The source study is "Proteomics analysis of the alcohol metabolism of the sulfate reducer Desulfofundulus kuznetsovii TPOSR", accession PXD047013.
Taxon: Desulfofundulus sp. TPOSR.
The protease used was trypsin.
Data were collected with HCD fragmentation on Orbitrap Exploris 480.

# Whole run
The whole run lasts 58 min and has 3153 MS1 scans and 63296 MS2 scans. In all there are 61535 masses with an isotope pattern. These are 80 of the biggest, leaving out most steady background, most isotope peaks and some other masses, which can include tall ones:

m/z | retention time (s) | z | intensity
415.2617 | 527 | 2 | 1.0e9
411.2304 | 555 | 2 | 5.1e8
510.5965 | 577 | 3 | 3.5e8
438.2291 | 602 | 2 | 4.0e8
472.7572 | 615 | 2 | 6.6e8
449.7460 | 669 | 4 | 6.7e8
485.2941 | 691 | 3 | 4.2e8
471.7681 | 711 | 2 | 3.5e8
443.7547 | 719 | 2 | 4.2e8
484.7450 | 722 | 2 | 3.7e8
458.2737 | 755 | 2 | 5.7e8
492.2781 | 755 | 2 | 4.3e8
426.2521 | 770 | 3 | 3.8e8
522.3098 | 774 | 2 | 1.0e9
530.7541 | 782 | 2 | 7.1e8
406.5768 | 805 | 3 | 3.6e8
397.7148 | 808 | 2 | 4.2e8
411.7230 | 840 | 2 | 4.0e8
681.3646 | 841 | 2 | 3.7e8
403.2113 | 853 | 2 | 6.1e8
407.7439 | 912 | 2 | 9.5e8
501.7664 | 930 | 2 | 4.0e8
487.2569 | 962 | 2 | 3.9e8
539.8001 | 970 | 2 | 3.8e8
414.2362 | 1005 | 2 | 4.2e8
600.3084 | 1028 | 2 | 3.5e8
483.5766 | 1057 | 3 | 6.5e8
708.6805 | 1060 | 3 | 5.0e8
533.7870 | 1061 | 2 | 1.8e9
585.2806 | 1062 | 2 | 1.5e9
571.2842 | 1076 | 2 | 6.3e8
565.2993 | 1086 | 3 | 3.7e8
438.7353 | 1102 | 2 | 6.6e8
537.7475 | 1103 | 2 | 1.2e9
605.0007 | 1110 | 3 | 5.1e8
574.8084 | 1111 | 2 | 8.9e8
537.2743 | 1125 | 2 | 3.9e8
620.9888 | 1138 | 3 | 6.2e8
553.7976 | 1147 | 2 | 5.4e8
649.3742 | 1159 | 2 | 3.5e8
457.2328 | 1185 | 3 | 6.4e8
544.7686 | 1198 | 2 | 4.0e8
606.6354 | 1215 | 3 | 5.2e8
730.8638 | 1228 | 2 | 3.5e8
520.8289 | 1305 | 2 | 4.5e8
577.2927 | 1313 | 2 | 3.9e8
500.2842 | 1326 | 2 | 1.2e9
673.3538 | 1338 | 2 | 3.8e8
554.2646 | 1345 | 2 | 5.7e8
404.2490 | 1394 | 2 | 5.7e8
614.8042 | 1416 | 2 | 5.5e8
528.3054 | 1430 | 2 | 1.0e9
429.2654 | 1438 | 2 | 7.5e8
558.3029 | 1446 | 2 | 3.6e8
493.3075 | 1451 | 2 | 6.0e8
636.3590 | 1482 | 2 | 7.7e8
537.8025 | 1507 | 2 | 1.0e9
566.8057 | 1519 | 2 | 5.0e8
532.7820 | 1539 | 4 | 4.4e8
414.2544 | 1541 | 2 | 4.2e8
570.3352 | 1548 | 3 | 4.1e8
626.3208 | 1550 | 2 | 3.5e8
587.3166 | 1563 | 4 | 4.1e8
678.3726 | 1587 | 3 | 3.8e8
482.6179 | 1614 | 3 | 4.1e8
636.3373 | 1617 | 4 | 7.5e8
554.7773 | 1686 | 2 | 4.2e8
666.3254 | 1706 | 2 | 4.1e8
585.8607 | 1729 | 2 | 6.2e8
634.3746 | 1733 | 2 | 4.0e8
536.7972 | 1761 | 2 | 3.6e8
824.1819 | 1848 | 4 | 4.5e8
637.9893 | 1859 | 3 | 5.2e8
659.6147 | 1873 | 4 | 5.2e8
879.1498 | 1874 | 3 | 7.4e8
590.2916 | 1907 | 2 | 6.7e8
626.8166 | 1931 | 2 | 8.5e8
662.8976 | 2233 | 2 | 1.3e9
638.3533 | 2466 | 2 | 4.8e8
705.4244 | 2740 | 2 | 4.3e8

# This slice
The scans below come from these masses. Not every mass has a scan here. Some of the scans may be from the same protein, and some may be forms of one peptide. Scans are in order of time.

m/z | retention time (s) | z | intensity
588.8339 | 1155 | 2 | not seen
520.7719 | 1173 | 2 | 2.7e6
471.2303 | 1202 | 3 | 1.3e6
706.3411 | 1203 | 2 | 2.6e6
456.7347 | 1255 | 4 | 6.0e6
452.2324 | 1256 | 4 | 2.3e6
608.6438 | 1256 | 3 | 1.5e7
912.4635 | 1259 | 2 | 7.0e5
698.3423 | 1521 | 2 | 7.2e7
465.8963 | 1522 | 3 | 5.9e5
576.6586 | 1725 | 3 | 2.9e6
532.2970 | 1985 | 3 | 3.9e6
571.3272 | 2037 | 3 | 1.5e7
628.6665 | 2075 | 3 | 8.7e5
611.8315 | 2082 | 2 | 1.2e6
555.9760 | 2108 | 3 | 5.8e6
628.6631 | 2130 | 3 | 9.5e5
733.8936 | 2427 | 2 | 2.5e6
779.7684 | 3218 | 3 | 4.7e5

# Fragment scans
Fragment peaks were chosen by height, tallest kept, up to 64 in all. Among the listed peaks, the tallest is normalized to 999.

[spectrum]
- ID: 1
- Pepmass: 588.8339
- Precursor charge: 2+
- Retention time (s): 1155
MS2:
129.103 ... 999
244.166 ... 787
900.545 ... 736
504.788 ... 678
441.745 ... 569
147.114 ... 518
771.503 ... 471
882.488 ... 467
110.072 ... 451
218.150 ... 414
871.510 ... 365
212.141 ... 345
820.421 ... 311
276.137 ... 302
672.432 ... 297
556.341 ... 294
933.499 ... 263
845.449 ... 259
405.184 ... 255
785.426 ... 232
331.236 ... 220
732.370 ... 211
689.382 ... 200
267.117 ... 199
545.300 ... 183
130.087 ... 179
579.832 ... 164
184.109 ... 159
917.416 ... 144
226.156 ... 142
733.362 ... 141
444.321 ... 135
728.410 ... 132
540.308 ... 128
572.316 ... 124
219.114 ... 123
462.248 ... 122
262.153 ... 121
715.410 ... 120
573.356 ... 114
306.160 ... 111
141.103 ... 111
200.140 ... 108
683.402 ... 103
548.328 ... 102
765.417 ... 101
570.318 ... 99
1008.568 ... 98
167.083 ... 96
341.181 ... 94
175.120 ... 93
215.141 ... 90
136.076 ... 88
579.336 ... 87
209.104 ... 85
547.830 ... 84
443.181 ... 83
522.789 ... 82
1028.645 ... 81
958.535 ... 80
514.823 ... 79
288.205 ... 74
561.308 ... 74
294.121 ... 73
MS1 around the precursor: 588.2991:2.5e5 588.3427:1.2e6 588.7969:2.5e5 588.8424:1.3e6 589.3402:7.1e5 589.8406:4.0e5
Putative peptide: PAHGVVQMLPK
How sure: 0.99
Matched peaks:
mz,ion
147.114,y1
244.166,y2
715.410,y6
871.510,y8
1008.568,y9
504.788,y9^2
540.308,y10^2
306.160,b3
462.248,b5
689.382,b7
820.421,b8
933.499,b9
129.103,y1-H2O
130.087,y1-NH3
226.156,y2-H2O
141.103,a2
579.832,prec-H2O^2
110.072,Imm-H

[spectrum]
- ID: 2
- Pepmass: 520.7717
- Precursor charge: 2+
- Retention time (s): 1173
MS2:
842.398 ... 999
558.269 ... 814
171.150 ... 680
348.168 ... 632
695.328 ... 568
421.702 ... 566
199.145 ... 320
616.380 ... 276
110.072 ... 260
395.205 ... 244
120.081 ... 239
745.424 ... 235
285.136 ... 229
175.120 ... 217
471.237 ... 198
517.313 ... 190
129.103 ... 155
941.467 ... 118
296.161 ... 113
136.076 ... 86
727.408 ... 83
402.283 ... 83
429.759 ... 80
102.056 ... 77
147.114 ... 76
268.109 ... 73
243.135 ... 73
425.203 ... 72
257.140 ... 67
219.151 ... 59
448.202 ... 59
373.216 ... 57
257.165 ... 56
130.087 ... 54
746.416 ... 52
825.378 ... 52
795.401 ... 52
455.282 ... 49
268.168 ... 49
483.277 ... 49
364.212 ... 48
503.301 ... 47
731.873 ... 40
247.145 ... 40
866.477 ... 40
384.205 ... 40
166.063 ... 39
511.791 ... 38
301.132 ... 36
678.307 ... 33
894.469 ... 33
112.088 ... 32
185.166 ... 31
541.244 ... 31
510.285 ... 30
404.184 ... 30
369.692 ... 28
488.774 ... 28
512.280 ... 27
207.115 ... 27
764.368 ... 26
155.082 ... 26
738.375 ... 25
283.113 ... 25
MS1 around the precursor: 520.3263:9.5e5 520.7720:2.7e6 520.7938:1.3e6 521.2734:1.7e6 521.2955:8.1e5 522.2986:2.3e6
Putative peptide: VVFHYGYR
How sure: 0.99
Matched peaks:
mz,ion
175.120,y1
395.205,y3
558.269,y4
695.328,y5
348.168,y5^2
842.398,y6
421.702,y6^2
941.467,y7
471.237,y7^2
199.145,b2
483.277,b4
541.244,y4-NH3
678.307,y5-NH3
825.378,y6-NH3
171.150,a2
455.282,a4
219.151,internal VF-CO
247.145,internal VF
257.140,internal FH-CO
285.136,internal FH
301.132,internal HY
384.205,internal VFH
448.202,internal FHY
110.072,Imm-H
112.088,Imm-R-NH3
120.081,Imm-F
136.076,Imm-Y

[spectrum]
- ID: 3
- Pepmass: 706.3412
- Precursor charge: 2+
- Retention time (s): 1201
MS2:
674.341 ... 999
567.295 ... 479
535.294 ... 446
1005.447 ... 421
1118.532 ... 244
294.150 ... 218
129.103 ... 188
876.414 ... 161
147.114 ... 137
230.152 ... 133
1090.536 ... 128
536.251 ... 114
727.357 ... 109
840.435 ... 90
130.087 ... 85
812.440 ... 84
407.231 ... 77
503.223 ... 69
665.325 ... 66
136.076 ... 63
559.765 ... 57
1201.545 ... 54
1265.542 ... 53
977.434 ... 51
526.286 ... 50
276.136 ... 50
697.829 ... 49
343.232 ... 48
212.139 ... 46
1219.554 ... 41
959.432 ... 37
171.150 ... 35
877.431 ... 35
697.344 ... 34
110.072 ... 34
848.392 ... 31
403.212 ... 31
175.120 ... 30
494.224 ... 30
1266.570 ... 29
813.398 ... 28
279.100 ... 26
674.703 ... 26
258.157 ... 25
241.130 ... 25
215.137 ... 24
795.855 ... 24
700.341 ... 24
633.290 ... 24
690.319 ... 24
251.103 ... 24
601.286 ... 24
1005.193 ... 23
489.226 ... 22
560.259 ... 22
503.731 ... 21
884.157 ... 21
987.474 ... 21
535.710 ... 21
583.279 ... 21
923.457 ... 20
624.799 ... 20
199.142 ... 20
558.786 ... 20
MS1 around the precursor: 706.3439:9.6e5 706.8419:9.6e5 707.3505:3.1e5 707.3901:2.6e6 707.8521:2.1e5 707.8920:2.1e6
Putative peptide: YDTRPGWEIM[Oxidation]K
How sure: 0.99
Matched peaks:
mz,ion
147.114,y1
294.150,y2
407.231,y3
567.295,y9^2
624.799,y10^2
279.100,b2
536.251,b4
633.290,b5
690.319,b6
876.414,b7
1005.447,b8
503.223,b8^2
1118.532,b9
559.765,b9^2
1265.542,b10
129.103,y1-H2O
130.087,y1-NH3
230.152,y2-CH4SO
276.136,y2-H2O
535.294,y9-CH4SO^2
558.786,y9-NH3^2
494.224,b8-H2O^2
251.103,a2
1090.536,a9
674.341,prec-CH4SO^2
697.344,prec-H2O^2
697.829,prec-NH3^2
258.157,internal TR
136.076,Imm-Y

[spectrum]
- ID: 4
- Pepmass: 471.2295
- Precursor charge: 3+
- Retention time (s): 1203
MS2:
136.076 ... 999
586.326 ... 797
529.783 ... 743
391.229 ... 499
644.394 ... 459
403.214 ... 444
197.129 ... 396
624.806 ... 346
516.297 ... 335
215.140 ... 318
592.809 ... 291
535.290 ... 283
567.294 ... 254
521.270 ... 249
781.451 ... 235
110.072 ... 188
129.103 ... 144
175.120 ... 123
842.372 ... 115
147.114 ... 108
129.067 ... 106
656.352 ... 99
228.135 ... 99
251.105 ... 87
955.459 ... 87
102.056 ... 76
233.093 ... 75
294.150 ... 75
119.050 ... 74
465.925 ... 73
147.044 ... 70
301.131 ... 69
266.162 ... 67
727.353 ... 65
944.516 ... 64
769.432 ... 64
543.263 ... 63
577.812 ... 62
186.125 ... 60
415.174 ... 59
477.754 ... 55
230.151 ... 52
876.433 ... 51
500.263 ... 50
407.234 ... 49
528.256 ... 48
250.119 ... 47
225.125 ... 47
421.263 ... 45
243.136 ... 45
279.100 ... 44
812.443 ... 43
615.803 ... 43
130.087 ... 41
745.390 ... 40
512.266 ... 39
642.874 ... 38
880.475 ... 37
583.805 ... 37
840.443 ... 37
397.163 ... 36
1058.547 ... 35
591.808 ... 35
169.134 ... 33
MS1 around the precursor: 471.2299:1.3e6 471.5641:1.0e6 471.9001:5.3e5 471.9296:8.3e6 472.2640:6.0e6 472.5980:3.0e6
Same neutral mass as scan 3, in a different charge state and at about the same time. The peaks in common include that scan's b2, y1, y2, y3, y9^2 and y10^2.
Putative peptide: YDTRPGWEIM[Oxidation]K
How sure: 0.99
Matched peaks:
mz,ion
147.114,y1
294.150,y2
407.234,y3
876.433,y7
567.294,y9^2
624.806,y10^2
279.100,b2
129.103,y1-H2O
130.087,y1-NH3
230.151,y2-CH4SO
592.809,y10-CH4SO^2
615.803,y10-H2O^2
251.105,a2
102.056,Imm-E
136.076,Imm-Y
Another precursor seems to contribute: EIINYHKLPMR, 3+, precursor 471.93. Ions: y1 175.120, b2 243.136, y3 403.214, y4 516.297, y5 644.394, y6 781.451, y7 944.516

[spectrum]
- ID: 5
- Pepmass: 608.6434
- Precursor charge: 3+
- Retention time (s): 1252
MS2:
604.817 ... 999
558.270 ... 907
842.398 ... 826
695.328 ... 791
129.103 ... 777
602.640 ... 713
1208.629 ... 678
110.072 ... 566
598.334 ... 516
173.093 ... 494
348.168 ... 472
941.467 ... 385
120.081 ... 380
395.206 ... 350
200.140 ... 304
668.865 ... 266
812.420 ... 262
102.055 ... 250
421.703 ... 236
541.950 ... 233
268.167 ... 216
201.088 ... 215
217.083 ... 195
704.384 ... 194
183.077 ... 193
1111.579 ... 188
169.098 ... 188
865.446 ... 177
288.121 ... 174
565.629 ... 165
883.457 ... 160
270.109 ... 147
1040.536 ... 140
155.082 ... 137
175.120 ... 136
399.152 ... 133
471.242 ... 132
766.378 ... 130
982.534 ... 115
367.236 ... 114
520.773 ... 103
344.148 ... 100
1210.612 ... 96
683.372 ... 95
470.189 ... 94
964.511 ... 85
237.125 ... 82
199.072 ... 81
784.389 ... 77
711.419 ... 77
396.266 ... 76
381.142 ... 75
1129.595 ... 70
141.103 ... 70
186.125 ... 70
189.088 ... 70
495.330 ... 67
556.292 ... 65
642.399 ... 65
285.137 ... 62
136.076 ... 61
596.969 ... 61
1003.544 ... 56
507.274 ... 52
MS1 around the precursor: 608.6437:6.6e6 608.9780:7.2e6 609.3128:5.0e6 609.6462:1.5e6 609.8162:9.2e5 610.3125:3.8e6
Relative to scan 2, the neutral mass is about 783.38 Da heavier. The peaks in common include scan 2's y3, y4, y5, y5^2, y6, y6^2, y7 and y7^2. Moved by the same mass: scan 2's b2 to 982.534 (b10 here).
Putative peptide: EASEAKPAVVFHYGYR
How sure: 0.99
Matched peaks:
mz,ion
175.120,y1
395.206,y3
558.270,y4
695.328,y5
348.168,y5^2
842.398,y6
421.703,y6^2
941.467,y7
471.242,y7^2
1040.536,y8
520.773,y8^2
1111.579,y9
556.292,y9^2
1208.629,y10
604.817,y10^2
668.865,y11^2
704.384,y12^2
812.420,y14^2
541.950,y14^3
565.629,y15^3
201.088,b2
288.121,b3
784.389,b8
883.457,b9
982.534,b10
1129.595,b11
183.077,b2-H2O
270.109,b3-H2O
399.152,b4-H2O
470.189,b5-H2O
766.378,b8-H2O
865.446,b9-H2O
964.511,b10-H2O
102.055,a1
173.093,a2
602.640,prec-H2O^3
141.103,internal PA-CO
169.098,internal PA
189.088,internal SE-CO
199.072,internal SE-H2O
200.140,internal AK
217.083,internal SE
268.167,internal PAV
285.137,internal FH
367.236,internal PAVV
110.072,Imm-H
120.081,Imm-F
136.076,Imm-Y

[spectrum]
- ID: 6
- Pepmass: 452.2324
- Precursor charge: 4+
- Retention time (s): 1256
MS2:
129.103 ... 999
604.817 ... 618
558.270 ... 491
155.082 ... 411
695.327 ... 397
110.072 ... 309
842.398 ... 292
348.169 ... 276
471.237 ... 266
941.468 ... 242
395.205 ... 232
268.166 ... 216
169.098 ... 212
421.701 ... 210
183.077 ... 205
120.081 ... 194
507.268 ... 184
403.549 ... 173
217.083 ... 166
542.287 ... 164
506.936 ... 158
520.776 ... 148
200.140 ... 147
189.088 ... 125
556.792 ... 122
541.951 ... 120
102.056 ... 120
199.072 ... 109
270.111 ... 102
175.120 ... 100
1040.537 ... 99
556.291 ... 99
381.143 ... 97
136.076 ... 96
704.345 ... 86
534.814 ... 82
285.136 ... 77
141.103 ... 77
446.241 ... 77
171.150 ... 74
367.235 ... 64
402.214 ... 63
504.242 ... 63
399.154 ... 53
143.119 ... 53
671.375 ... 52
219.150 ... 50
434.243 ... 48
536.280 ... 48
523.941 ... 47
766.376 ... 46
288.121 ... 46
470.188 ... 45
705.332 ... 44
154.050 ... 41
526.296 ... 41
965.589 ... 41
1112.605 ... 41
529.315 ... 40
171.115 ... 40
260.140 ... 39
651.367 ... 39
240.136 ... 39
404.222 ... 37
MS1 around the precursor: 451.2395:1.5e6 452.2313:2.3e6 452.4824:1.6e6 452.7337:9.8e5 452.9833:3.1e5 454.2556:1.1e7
Against scan 5, this peptide measures about 18.01 Da lighter. Recurring here: scan 5's y6, y6^2, y7, y7^2, y8, y8^2, y10^2 and y14^3. Moved by the same mass: that scan's b2 to 183.077, b3 to 270.111, b8 to 766.376.
Putative peptide: [Glu->pyro-Glu]-EASEAKPAVVFHYGYR
How sure: 0.65
Competing matches: none of these, probability 0.35
Matched peaks:
mz,ion
175.120,y1
395.205,y3
558.270,y4
842.398,y6
421.701,y6^2
941.468,y7
471.237,y7^2
1040.537,y8
520.776,y8^2
604.817,y10^2
403.549,y10^3
446.241,y11^3
541.951,y14^3
183.077,b2
270.111,b3
399.154,b4
470.188,b5
348.169,b7^2
766.376,b8
556.291,b11^2
381.143,b4-H2O
155.082,a2
141.103,internal PA-CO
143.119,internal AV-CO
169.098,internal PA
171.115,internal AV
189.088,internal SE-CO
199.072,internal SE-H2O
200.140,internal AK
217.083,internal SE
268.166,internal PAV
285.136,internal FH
288.121,internal ASE
367.235,internal PAVV
651.367,internal PAVVFH
102.056,Imm-E
110.072,Imm-H
120.081,Imm-F
136.076,Imm-Y
542.287,y14^3+i
556.792,b11^2+i

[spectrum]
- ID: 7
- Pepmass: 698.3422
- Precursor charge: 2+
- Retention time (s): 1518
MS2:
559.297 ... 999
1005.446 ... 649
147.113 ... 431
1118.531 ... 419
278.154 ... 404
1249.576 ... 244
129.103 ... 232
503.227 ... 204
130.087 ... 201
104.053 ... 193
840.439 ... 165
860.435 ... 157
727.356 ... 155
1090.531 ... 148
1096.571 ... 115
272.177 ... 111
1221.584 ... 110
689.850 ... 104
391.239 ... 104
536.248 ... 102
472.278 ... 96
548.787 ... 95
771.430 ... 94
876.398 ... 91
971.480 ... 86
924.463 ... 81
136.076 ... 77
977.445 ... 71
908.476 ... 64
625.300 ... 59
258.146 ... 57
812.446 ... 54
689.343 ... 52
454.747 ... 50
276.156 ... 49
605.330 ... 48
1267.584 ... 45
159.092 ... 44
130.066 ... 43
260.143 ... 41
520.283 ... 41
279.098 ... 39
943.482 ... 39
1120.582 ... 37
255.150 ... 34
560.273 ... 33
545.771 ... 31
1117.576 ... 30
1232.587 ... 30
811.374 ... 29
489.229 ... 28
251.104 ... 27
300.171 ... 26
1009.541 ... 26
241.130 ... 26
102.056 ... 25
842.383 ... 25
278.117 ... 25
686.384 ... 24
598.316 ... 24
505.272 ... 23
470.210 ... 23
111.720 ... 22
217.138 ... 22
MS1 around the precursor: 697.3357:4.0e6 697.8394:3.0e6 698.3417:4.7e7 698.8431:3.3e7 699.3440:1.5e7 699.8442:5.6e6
Against scan 4, this peptide measures about 16.00 Da lighter. The peaks in common include that scan's b2 and y1. Shifted by that mass, divided by the ion's charge: scan 4's y2 to 278.154, y3 to 391.239, y7 to 860.435, y9^2 to 559.297.
Putative peptide: YDTRPGWEIMK
How sure: 0.99
Matched peaks:
mz,ion
147.113,y1
278.154,y2
391.239,y3
520.283,y4
860.435,y7
1117.576,y9
559.297,y9^2
279.098,b2
536.248,b4
876.398,b7
1005.446,b8
503.227,b8^2
1118.531,b9
1249.576,b10
129.103,y1-H2O
130.087,y1-NH3
260.143,y2-H2O
251.104,a2
977.445,a8
1090.531,a9
1221.584,a10
689.343,prec-H2O^2
102.056,Imm-E
104.053,Imm-M
136.076,Imm-Y
159.092,Imm-W

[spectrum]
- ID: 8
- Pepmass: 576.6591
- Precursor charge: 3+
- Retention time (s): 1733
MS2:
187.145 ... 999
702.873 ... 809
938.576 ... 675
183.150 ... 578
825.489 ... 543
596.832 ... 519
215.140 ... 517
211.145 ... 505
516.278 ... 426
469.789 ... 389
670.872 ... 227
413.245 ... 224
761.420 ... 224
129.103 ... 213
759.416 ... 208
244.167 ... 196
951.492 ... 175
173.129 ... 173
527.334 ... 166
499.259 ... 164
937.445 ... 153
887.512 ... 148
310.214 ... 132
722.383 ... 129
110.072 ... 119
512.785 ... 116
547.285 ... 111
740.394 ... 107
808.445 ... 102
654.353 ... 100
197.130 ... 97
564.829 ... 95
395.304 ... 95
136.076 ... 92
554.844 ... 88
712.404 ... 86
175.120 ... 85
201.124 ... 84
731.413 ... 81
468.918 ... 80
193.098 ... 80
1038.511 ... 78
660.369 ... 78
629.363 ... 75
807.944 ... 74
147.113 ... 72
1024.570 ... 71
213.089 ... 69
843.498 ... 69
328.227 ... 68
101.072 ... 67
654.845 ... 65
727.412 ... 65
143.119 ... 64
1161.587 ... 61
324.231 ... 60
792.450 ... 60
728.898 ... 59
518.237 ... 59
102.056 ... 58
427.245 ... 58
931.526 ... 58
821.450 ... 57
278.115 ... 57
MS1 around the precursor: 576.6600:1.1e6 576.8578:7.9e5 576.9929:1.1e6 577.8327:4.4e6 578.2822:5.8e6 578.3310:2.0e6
Putative peptide: LPLPDPAHGVVQM[Oxidation]LPK
How sure: 0.99
Matched peaks:
mz,ion
147.113,y1
244.167,y2
731.413,y6
887.512,y8
1024.570,y9
512.785,y9^2
596.832,y11^2
654.353,y12^2
702.873,y13^2
468.918,y13^3
759.416,y14^2
807.944,y15^2
211.145,b2
324.231,b3
129.103,y1-H2O
564.829,y11-CH4SO^2
670.872,y13-CH4SO^2
727.412,y14-CH4SO^2
183.150,a2
518.237,internal PDPAH
101.072,Imm-Q
110.072,Imm-H
808.445,y15^2+i

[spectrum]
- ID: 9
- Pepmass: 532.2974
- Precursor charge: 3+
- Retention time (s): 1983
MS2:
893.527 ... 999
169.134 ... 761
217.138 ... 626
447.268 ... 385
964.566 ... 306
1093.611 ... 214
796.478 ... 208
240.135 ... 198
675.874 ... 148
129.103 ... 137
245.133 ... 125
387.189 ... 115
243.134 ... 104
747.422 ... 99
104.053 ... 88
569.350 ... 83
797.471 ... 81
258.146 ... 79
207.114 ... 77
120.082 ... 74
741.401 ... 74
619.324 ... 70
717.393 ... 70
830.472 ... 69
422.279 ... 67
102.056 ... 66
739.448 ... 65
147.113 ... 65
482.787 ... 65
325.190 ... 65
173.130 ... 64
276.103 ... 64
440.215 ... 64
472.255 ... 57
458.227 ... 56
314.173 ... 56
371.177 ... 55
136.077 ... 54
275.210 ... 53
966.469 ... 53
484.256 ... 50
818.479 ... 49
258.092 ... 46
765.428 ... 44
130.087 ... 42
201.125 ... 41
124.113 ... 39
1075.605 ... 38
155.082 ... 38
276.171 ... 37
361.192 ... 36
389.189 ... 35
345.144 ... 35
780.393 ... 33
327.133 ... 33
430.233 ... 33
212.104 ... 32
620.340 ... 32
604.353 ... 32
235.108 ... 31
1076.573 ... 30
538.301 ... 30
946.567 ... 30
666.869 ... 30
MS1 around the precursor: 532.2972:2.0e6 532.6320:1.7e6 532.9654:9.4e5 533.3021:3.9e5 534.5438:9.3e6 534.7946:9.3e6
Putative peptide: LMGSIEAPGGLFFKK
How sure: 0.99
Matched peaks:
mz,ion
147.113,y1
275.210,y2
422.279,y3
569.350,y4
739.448,y6
796.478,y7
893.527,y8
447.268,y8^2
964.566,y9
482.787,y9^2
1093.611,y10
675.874,y13^2
741.401,y14^2
245.133,b2
389.189,b4
129.103,y1-H2O
130.087,y1-NH3
1075.605,y10-H2O
1076.573,y10-NH3
538.301,y10-H2O^2
666.869,y13-H2O^2
371.177,b4-H2O
484.256,b5-H2O
217.138,a2
361.192,a4
155.082,internal PG
173.130,internal SI-CO
201.125,internal SI
212.104,internal PGG
240.135,internal GSI-H2O
243.134,internal IE
258.092,internal MGS-H2O
258.146,internal GSI
276.103,internal MGS
276.171,internal FK
314.173,internal IEA
325.190,internal PGGL
387.189,internal GSIE
472.255,internal PGGLF
619.324,internal PGGLFF
102.056,Imm-E
104.053,Imm-M
120.082,Imm-F

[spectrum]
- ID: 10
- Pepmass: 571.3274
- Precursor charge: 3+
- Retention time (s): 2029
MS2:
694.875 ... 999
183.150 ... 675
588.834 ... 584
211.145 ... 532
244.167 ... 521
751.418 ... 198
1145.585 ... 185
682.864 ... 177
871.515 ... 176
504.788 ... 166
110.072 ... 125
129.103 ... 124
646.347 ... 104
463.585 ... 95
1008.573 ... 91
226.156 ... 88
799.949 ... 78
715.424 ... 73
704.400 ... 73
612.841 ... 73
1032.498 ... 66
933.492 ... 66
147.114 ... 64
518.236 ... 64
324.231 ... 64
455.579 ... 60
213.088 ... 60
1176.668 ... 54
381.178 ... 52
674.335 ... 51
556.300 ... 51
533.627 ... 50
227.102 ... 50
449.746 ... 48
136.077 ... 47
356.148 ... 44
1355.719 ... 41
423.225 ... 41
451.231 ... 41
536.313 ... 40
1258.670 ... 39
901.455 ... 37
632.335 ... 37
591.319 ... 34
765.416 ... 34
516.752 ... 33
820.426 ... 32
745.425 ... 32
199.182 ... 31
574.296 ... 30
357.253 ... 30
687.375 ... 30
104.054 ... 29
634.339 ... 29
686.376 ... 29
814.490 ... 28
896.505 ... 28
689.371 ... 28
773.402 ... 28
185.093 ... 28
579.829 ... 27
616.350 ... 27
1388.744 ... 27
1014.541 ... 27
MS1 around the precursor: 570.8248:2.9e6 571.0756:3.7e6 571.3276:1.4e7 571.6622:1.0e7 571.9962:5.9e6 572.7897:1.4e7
Compared with scan 8, this peptide measures about 16.00 Da lighter. The peaks in common include scan 8's b2, b3, y1 and y2. Shifted by that mass, divided by the ion's charge: scan 8's y6 to 715.424, y8 to 871.515, y9 to 1008.573, y9^2 to 504.788, y11^2 to 588.834.
Putative peptide: LPLPDPAHGVVQMLPK
How sure: 0.99
Matched peaks:
mz,ion
147.114,y1
244.167,y2
357.253,y3
616.350,y5
715.424,y6
814.490,y7
871.515,y8
1008.573,y9
504.788,y9^2
1176.668,y11
588.834,y11^2
646.347,y12^2
1388.744,y13
694.875,y13^2
463.585,y13^3
751.418,y14^2
799.949,y15^2
211.145,b2
324.231,b3
536.313,b5
704.400,b7
449.746,b9^2
612.841,b12^2
1355.719,b13
129.103,y1-H2O
226.156,y2-H2O
183.150,a2
185.093,internal PD-CO
213.088,internal PD
381.178,internal PDPA
423.225,internal PLPD
518.236,internal PDPAH
591.319,internal PLPDPA
104.054,Imm-M
110.072,Imm-H

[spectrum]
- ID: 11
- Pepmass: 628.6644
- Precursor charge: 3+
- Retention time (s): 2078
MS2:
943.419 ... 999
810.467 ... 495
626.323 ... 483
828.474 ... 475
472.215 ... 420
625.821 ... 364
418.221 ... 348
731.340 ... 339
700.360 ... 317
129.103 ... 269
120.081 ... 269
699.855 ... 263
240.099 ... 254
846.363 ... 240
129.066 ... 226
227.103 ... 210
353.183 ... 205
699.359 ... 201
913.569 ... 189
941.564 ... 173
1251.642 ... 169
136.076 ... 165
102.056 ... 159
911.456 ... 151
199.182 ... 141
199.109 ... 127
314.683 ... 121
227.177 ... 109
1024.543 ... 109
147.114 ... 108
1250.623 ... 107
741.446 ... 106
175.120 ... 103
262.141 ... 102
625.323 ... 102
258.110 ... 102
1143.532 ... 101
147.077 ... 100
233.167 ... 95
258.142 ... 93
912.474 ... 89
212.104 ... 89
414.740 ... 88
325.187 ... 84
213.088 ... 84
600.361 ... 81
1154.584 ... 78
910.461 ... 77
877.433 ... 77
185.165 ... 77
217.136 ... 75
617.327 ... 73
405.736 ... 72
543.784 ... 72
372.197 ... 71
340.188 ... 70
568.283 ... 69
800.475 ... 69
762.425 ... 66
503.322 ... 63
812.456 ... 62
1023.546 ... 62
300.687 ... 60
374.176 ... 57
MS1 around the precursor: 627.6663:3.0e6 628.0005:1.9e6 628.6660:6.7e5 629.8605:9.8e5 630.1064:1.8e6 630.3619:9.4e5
Putative peptide: RFNPLLSIPDYEYTR
How sure: 0.99
Matched peaks:
mz,ion
175.120,y1
568.283,y4
731.340,y5
846.363,y6
943.419,y7
472.215,y7^2
1143.532,y9
418.221,b3
258.142,b4^2
314.683,b5^2
741.446,b6
828.474,b7
414.740,b7^2
941.564,b8
810.467,b7-H2O
405.736,b7-H2O^2
913.569,a8
199.182,internal LL-CO
212.104,internal NP
213.088,internal PD
227.177,internal LL
325.187,internal NPL
102.056,Imm-E
120.081,Imm-F
136.076,Imm-Y

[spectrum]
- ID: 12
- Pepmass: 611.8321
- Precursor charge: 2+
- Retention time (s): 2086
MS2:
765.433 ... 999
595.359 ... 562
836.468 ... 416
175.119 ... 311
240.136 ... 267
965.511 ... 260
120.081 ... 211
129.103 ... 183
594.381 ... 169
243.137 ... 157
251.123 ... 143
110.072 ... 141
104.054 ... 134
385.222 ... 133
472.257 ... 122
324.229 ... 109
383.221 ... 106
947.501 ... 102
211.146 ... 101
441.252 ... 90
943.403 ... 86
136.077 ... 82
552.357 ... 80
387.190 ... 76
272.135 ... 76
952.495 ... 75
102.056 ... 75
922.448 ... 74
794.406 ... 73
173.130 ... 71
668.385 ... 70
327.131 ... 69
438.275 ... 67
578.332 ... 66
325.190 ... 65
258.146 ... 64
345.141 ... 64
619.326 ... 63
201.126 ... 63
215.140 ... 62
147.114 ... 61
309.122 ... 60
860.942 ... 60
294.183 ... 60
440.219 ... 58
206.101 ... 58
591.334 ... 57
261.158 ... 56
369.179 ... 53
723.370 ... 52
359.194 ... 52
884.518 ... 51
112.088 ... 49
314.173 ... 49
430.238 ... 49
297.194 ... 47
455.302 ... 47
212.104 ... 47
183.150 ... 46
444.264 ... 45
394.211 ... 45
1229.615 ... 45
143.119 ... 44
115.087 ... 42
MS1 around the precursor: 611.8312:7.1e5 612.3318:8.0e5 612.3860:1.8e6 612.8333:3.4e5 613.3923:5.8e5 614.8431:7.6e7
Putative peptide: GSIEAPGGLFFK
How sure: 0.99
Matched peaks:
mz,ion
147.114,y1
294.183,y2
441.252,y3
668.385,y6
765.433,y7
383.221,y7^2
836.468,y8
965.511,y9
258.146,b3
387.190,b4
129.103,y1-H2O
947.501,y9-H2O
240.136,b3-H2O
369.179,b4-H2O
440.219,b5-H2O
359.194,a4
212.104,internal PGG
314.173,internal IEA
325.190,internal PGGL
472.257,internal PGGLF
619.326,internal PGGLFF
102.056,Imm-E
120.081,Imm-F

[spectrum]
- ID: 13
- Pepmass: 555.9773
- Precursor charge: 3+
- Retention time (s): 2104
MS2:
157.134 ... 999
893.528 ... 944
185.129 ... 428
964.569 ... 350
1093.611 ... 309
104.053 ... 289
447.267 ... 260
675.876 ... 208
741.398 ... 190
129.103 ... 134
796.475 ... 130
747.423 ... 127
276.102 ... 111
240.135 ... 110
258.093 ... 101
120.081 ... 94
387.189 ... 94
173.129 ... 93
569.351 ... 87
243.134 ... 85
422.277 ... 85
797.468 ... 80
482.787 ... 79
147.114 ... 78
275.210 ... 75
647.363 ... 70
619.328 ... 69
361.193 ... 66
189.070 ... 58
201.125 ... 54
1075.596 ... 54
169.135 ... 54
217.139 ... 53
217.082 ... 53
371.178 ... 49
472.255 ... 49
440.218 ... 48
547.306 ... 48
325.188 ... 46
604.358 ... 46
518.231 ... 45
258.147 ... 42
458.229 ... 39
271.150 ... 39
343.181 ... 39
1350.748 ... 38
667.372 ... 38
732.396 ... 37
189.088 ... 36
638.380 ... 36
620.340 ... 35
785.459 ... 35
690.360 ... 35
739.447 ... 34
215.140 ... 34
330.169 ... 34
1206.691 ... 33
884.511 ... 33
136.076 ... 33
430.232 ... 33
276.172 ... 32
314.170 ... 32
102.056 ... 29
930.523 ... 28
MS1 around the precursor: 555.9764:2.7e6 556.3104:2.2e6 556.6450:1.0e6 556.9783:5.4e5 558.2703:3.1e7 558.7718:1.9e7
Relative to scan 9, the neutral mass is about 71.04 Da heavier. Recurring here: that scan's y7, y8, y8^2, y9, y9^2, y10, y13^2 and y14^2.
Putative peptide: ALMGSIEAPGGLFFKK
How sure: 0.99
Matched peaks:
mz,ion
147.114,y1
275.210,y2
422.277,y3
569.351,y4
739.447,y6
796.475,y7
893.528,y8
447.267,y8^2
964.569,y9
482.787,y9^2
1093.611,y10
547.306,y10^2
1206.691,y11
647.363,y12^2
1350.748,y13
675.876,y13^2
741.398,y14^2
185.129,b2
129.103,y1-H2O
1075.596,y10-H2O
667.372,y13-NH3^2
732.396,y14-H2O^2
157.134,a2
173.129,internal SI-CO
189.070,internal MG
201.125,internal SI
215.140,internal IE-CO
240.135,internal GSI-H2O
243.134,internal IE
258.093,internal MGS-H2O
258.147,internal GSI
276.102,internal MGS
276.172,internal FK
314.170,internal IEA
325.188,internal PGGL
330.169,internal SIE
387.189,internal GSIE
472.255,internal PGGLF
619.328,internal PGGLFF
102.056,Imm-E
104.053,Imm-M
120.081,Imm-F

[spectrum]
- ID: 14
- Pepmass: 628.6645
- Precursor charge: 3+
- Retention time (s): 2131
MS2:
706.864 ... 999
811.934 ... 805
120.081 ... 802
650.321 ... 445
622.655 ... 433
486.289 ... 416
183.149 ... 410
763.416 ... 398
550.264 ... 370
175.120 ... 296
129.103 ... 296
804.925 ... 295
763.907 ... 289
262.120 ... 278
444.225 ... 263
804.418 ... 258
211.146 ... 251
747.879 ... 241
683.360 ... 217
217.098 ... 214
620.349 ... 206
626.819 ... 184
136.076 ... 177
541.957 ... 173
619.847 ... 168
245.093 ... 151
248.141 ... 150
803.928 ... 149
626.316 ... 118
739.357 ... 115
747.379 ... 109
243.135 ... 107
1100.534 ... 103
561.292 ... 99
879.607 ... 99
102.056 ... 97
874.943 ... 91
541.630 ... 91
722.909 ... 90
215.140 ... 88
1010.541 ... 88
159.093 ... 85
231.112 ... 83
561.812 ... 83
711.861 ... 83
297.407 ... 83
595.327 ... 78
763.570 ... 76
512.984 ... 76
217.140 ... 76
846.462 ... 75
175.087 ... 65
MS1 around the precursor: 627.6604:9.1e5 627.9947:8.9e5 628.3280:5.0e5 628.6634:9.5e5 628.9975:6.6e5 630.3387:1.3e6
Putative peptide: FNPLLSIPDYEYTRR
How sure: 0.99
Matched peaks:
mz,ion
175.120,y1
595.327,y4
444.225,y6^2
550.264,y8^2
650.321,y10^2
706.864,y11^2
763.416,y12^2
811.934,y13^2
262.120,b2
245.093,b2-NH3
622.655,prec-H2O^3
183.149,internal PL-CO
211.146,internal PL
102.056,Imm-E
120.081,Imm-F
136.076,Imm-Y

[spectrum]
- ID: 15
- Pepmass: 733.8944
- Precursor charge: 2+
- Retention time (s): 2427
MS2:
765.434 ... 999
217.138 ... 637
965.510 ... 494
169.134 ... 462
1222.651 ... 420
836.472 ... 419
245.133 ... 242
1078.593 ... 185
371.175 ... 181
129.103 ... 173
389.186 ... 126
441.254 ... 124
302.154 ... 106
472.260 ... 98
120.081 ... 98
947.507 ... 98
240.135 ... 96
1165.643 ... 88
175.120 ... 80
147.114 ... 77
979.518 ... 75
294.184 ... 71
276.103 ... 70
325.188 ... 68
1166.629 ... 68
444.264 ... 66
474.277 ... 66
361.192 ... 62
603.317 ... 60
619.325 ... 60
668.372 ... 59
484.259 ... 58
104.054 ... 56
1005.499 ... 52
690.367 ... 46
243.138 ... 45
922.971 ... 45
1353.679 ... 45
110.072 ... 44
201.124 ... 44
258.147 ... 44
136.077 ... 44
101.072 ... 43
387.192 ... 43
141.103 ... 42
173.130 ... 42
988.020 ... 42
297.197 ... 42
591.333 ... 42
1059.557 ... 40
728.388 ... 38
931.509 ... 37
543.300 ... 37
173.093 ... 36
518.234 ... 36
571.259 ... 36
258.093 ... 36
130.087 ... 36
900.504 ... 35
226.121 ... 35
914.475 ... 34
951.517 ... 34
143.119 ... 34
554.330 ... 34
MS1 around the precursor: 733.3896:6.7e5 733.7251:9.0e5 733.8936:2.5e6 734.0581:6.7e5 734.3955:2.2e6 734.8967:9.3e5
Against scan 9, this peptide measures about 128.10 Da lighter. Recurring here: that scan's b2, b4 and y1. Shifted by that mass: scan 9's y3 to 294.184 (y2 here), y4 to 441.254 (y3 here), y7 to 668.372 (y6 here), y8 to 765.434 (y7 here), y9 to 836.472 (y8 here).
Putative peptide: LMGSIEAPGGLFFK
How sure: 0.99
Matched peaks:
mz,ion
147.114,y1
294.184,y2
441.254,y3
554.330,y4
668.372,y6
765.434,y7
836.472,y8
965.510,y9
1078.593,y10
1165.643,y11
1222.651,y12
1353.679,y13
245.133,b2
302.154,b3
389.186,b4
129.103,y1-H2O
130.087,y1-NH3
947.507,y9-H2O
603.317,y12-NH3^2
371.175,b4-H2O
484.259,b5-H2O
217.138,a2
361.192,a4
173.130,internal SI-CO
201.124,internal SI
226.121,internal APG
240.135,internal GSI-H2O
258.093,internal MGS-H2O
258.147,internal GSI
276.103,internal MGS
325.188,internal PGGL
387.192,internal GSIE
472.260,internal PGGLF
619.325,internal PGGLFF
104.054,Imm-M
120.081,Imm-F

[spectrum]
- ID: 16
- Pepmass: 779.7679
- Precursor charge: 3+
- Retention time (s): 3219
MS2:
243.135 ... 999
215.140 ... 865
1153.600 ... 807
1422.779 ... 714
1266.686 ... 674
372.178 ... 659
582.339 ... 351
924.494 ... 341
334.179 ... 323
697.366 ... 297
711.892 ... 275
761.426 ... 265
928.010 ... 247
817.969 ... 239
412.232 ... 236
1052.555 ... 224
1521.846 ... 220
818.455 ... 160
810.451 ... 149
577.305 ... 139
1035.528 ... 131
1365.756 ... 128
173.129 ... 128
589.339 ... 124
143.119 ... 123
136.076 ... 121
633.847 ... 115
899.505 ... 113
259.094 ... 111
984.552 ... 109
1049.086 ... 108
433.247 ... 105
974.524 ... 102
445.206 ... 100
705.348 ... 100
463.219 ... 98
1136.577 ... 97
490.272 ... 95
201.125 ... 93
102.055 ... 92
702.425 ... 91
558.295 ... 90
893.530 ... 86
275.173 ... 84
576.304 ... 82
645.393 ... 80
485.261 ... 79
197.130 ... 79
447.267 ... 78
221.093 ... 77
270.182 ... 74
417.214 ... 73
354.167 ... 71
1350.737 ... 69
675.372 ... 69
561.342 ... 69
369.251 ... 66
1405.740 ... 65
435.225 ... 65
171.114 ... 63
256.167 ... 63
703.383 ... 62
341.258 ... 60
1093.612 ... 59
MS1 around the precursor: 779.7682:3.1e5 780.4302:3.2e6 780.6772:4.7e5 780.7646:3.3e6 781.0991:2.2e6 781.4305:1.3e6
Putative peptide: SIIMLNALMGSIEAPGGLFFKK
How sure: 0.45
Competing matches: none of these, probability 0.55
Matched peaks:
mz,ion
893.530,y8
447.267,y8^2
1093.612,y10
201.125,b2
173.129,a2
102.055,Imm-E

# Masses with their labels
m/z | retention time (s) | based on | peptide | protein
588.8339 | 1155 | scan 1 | PAHGVVQMLPK | Thiosulfate reductase / polysulfide reductase chain A (A0A1M6AHT1)
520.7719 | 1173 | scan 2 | VVFHYGYR | Thiosulfate reductase / polysulfide reductase chain A (A0A1M6AHT1)
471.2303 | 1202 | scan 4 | YDTRPGWEIM[Oxidation]K | Thiosulfate reductase / polysulfide reductase chain A (A0A1M6AHT1)
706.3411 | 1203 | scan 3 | YDTRPGWEIM[Oxidation]K | Thiosulfate reductase / polysulfide reductase chain A (A0A1M6AHT1)
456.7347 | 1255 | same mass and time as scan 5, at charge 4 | EASEAKPAVVFHYGYR | Thiosulfate reductase / polysulfide reductase chain A (A0A1M6AHT1)
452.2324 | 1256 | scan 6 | [Glu->pyro-Glu]-EASEAKPAVVFHYGYR (uncertain) | Thiosulfate reductase / polysulfide reductase chain A (A0A1M6AHT1), if the peptide is right
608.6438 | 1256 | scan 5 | EASEAKPAVVFHYGYR | Thiosulfate reductase / polysulfide reductase chain A (A0A1M6AHT1)
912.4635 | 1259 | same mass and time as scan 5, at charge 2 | EASEAKPAVVFHYGYR | Thiosulfate reductase / polysulfide reductase chain A (A0A1M6AHT1)
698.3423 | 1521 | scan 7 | YDTRPGWEIMK | Thiosulfate reductase / polysulfide reductase chain A (A0A1M6AHT1)
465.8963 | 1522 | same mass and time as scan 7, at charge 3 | YDTRPGWEIMK | Thiosulfate reductase / polysulfide reductase chain A (A0A1M6AHT1)
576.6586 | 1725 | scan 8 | LPLPDPAHGVVQM[Oxidation]LPK | Thiosulfate reductase / polysulfide reductase chain A (A0A1M6AHT1)
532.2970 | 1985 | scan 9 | LMGSIEAPGGLFFKK | Thiosulfate reductase / polysulfide reductase chain A (A0A1M6AHT1)
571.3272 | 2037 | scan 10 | LPLPDPAHGVVQMLPK | Thiosulfate reductase / polysulfide reductase chain A (A0A1M6AHT1)
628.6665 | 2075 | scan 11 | RFNPLLSIPDYEYTR | Thiosulfate reductase / polysulfide reductase chain A (A0A1M6AHT1)
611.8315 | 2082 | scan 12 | GSIEAPGGLFFK | Thiosulfate reductase / polysulfide reductase chain A (A0A1M6AHT1)
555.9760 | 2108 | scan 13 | ALMGSIEAPGGLFFKK | Thiosulfate reductase / polysulfide reductase chain A (A0A1M6AHT1)
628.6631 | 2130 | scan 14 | FNPLLSIPDYEYTRR | Thiosulfate reductase / polysulfide reductase chain A (A0A1M6AHT1)
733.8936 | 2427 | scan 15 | LMGSIEAPGGLFFK | Thiosulfate reductase / polysulfide reductase chain A (A0A1M6AHT1)
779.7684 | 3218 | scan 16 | SIIMLNALMGSIEAPGGLFFKK (only a guess) | Thiosulfate reductase / polysulfide reductase chain A (A0A1M6AHT1), if the peptide is right

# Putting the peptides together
- Scans 1, 2, 3, 4, 5, 7, 8, 9, 10, 11, 12, 13, 14 and 15: 11 peptides of Thiosulfate reductase / polysulfide reductase chain A (SAMN02745219_00144, A0A1M6AHT1, Desulfofundulus thermosubterraneus). These scans cover residues 278-293, 312-327, 361-376, 393-408 and 467-477 of its 694 residues. Scans 6 and 16 may belong here too.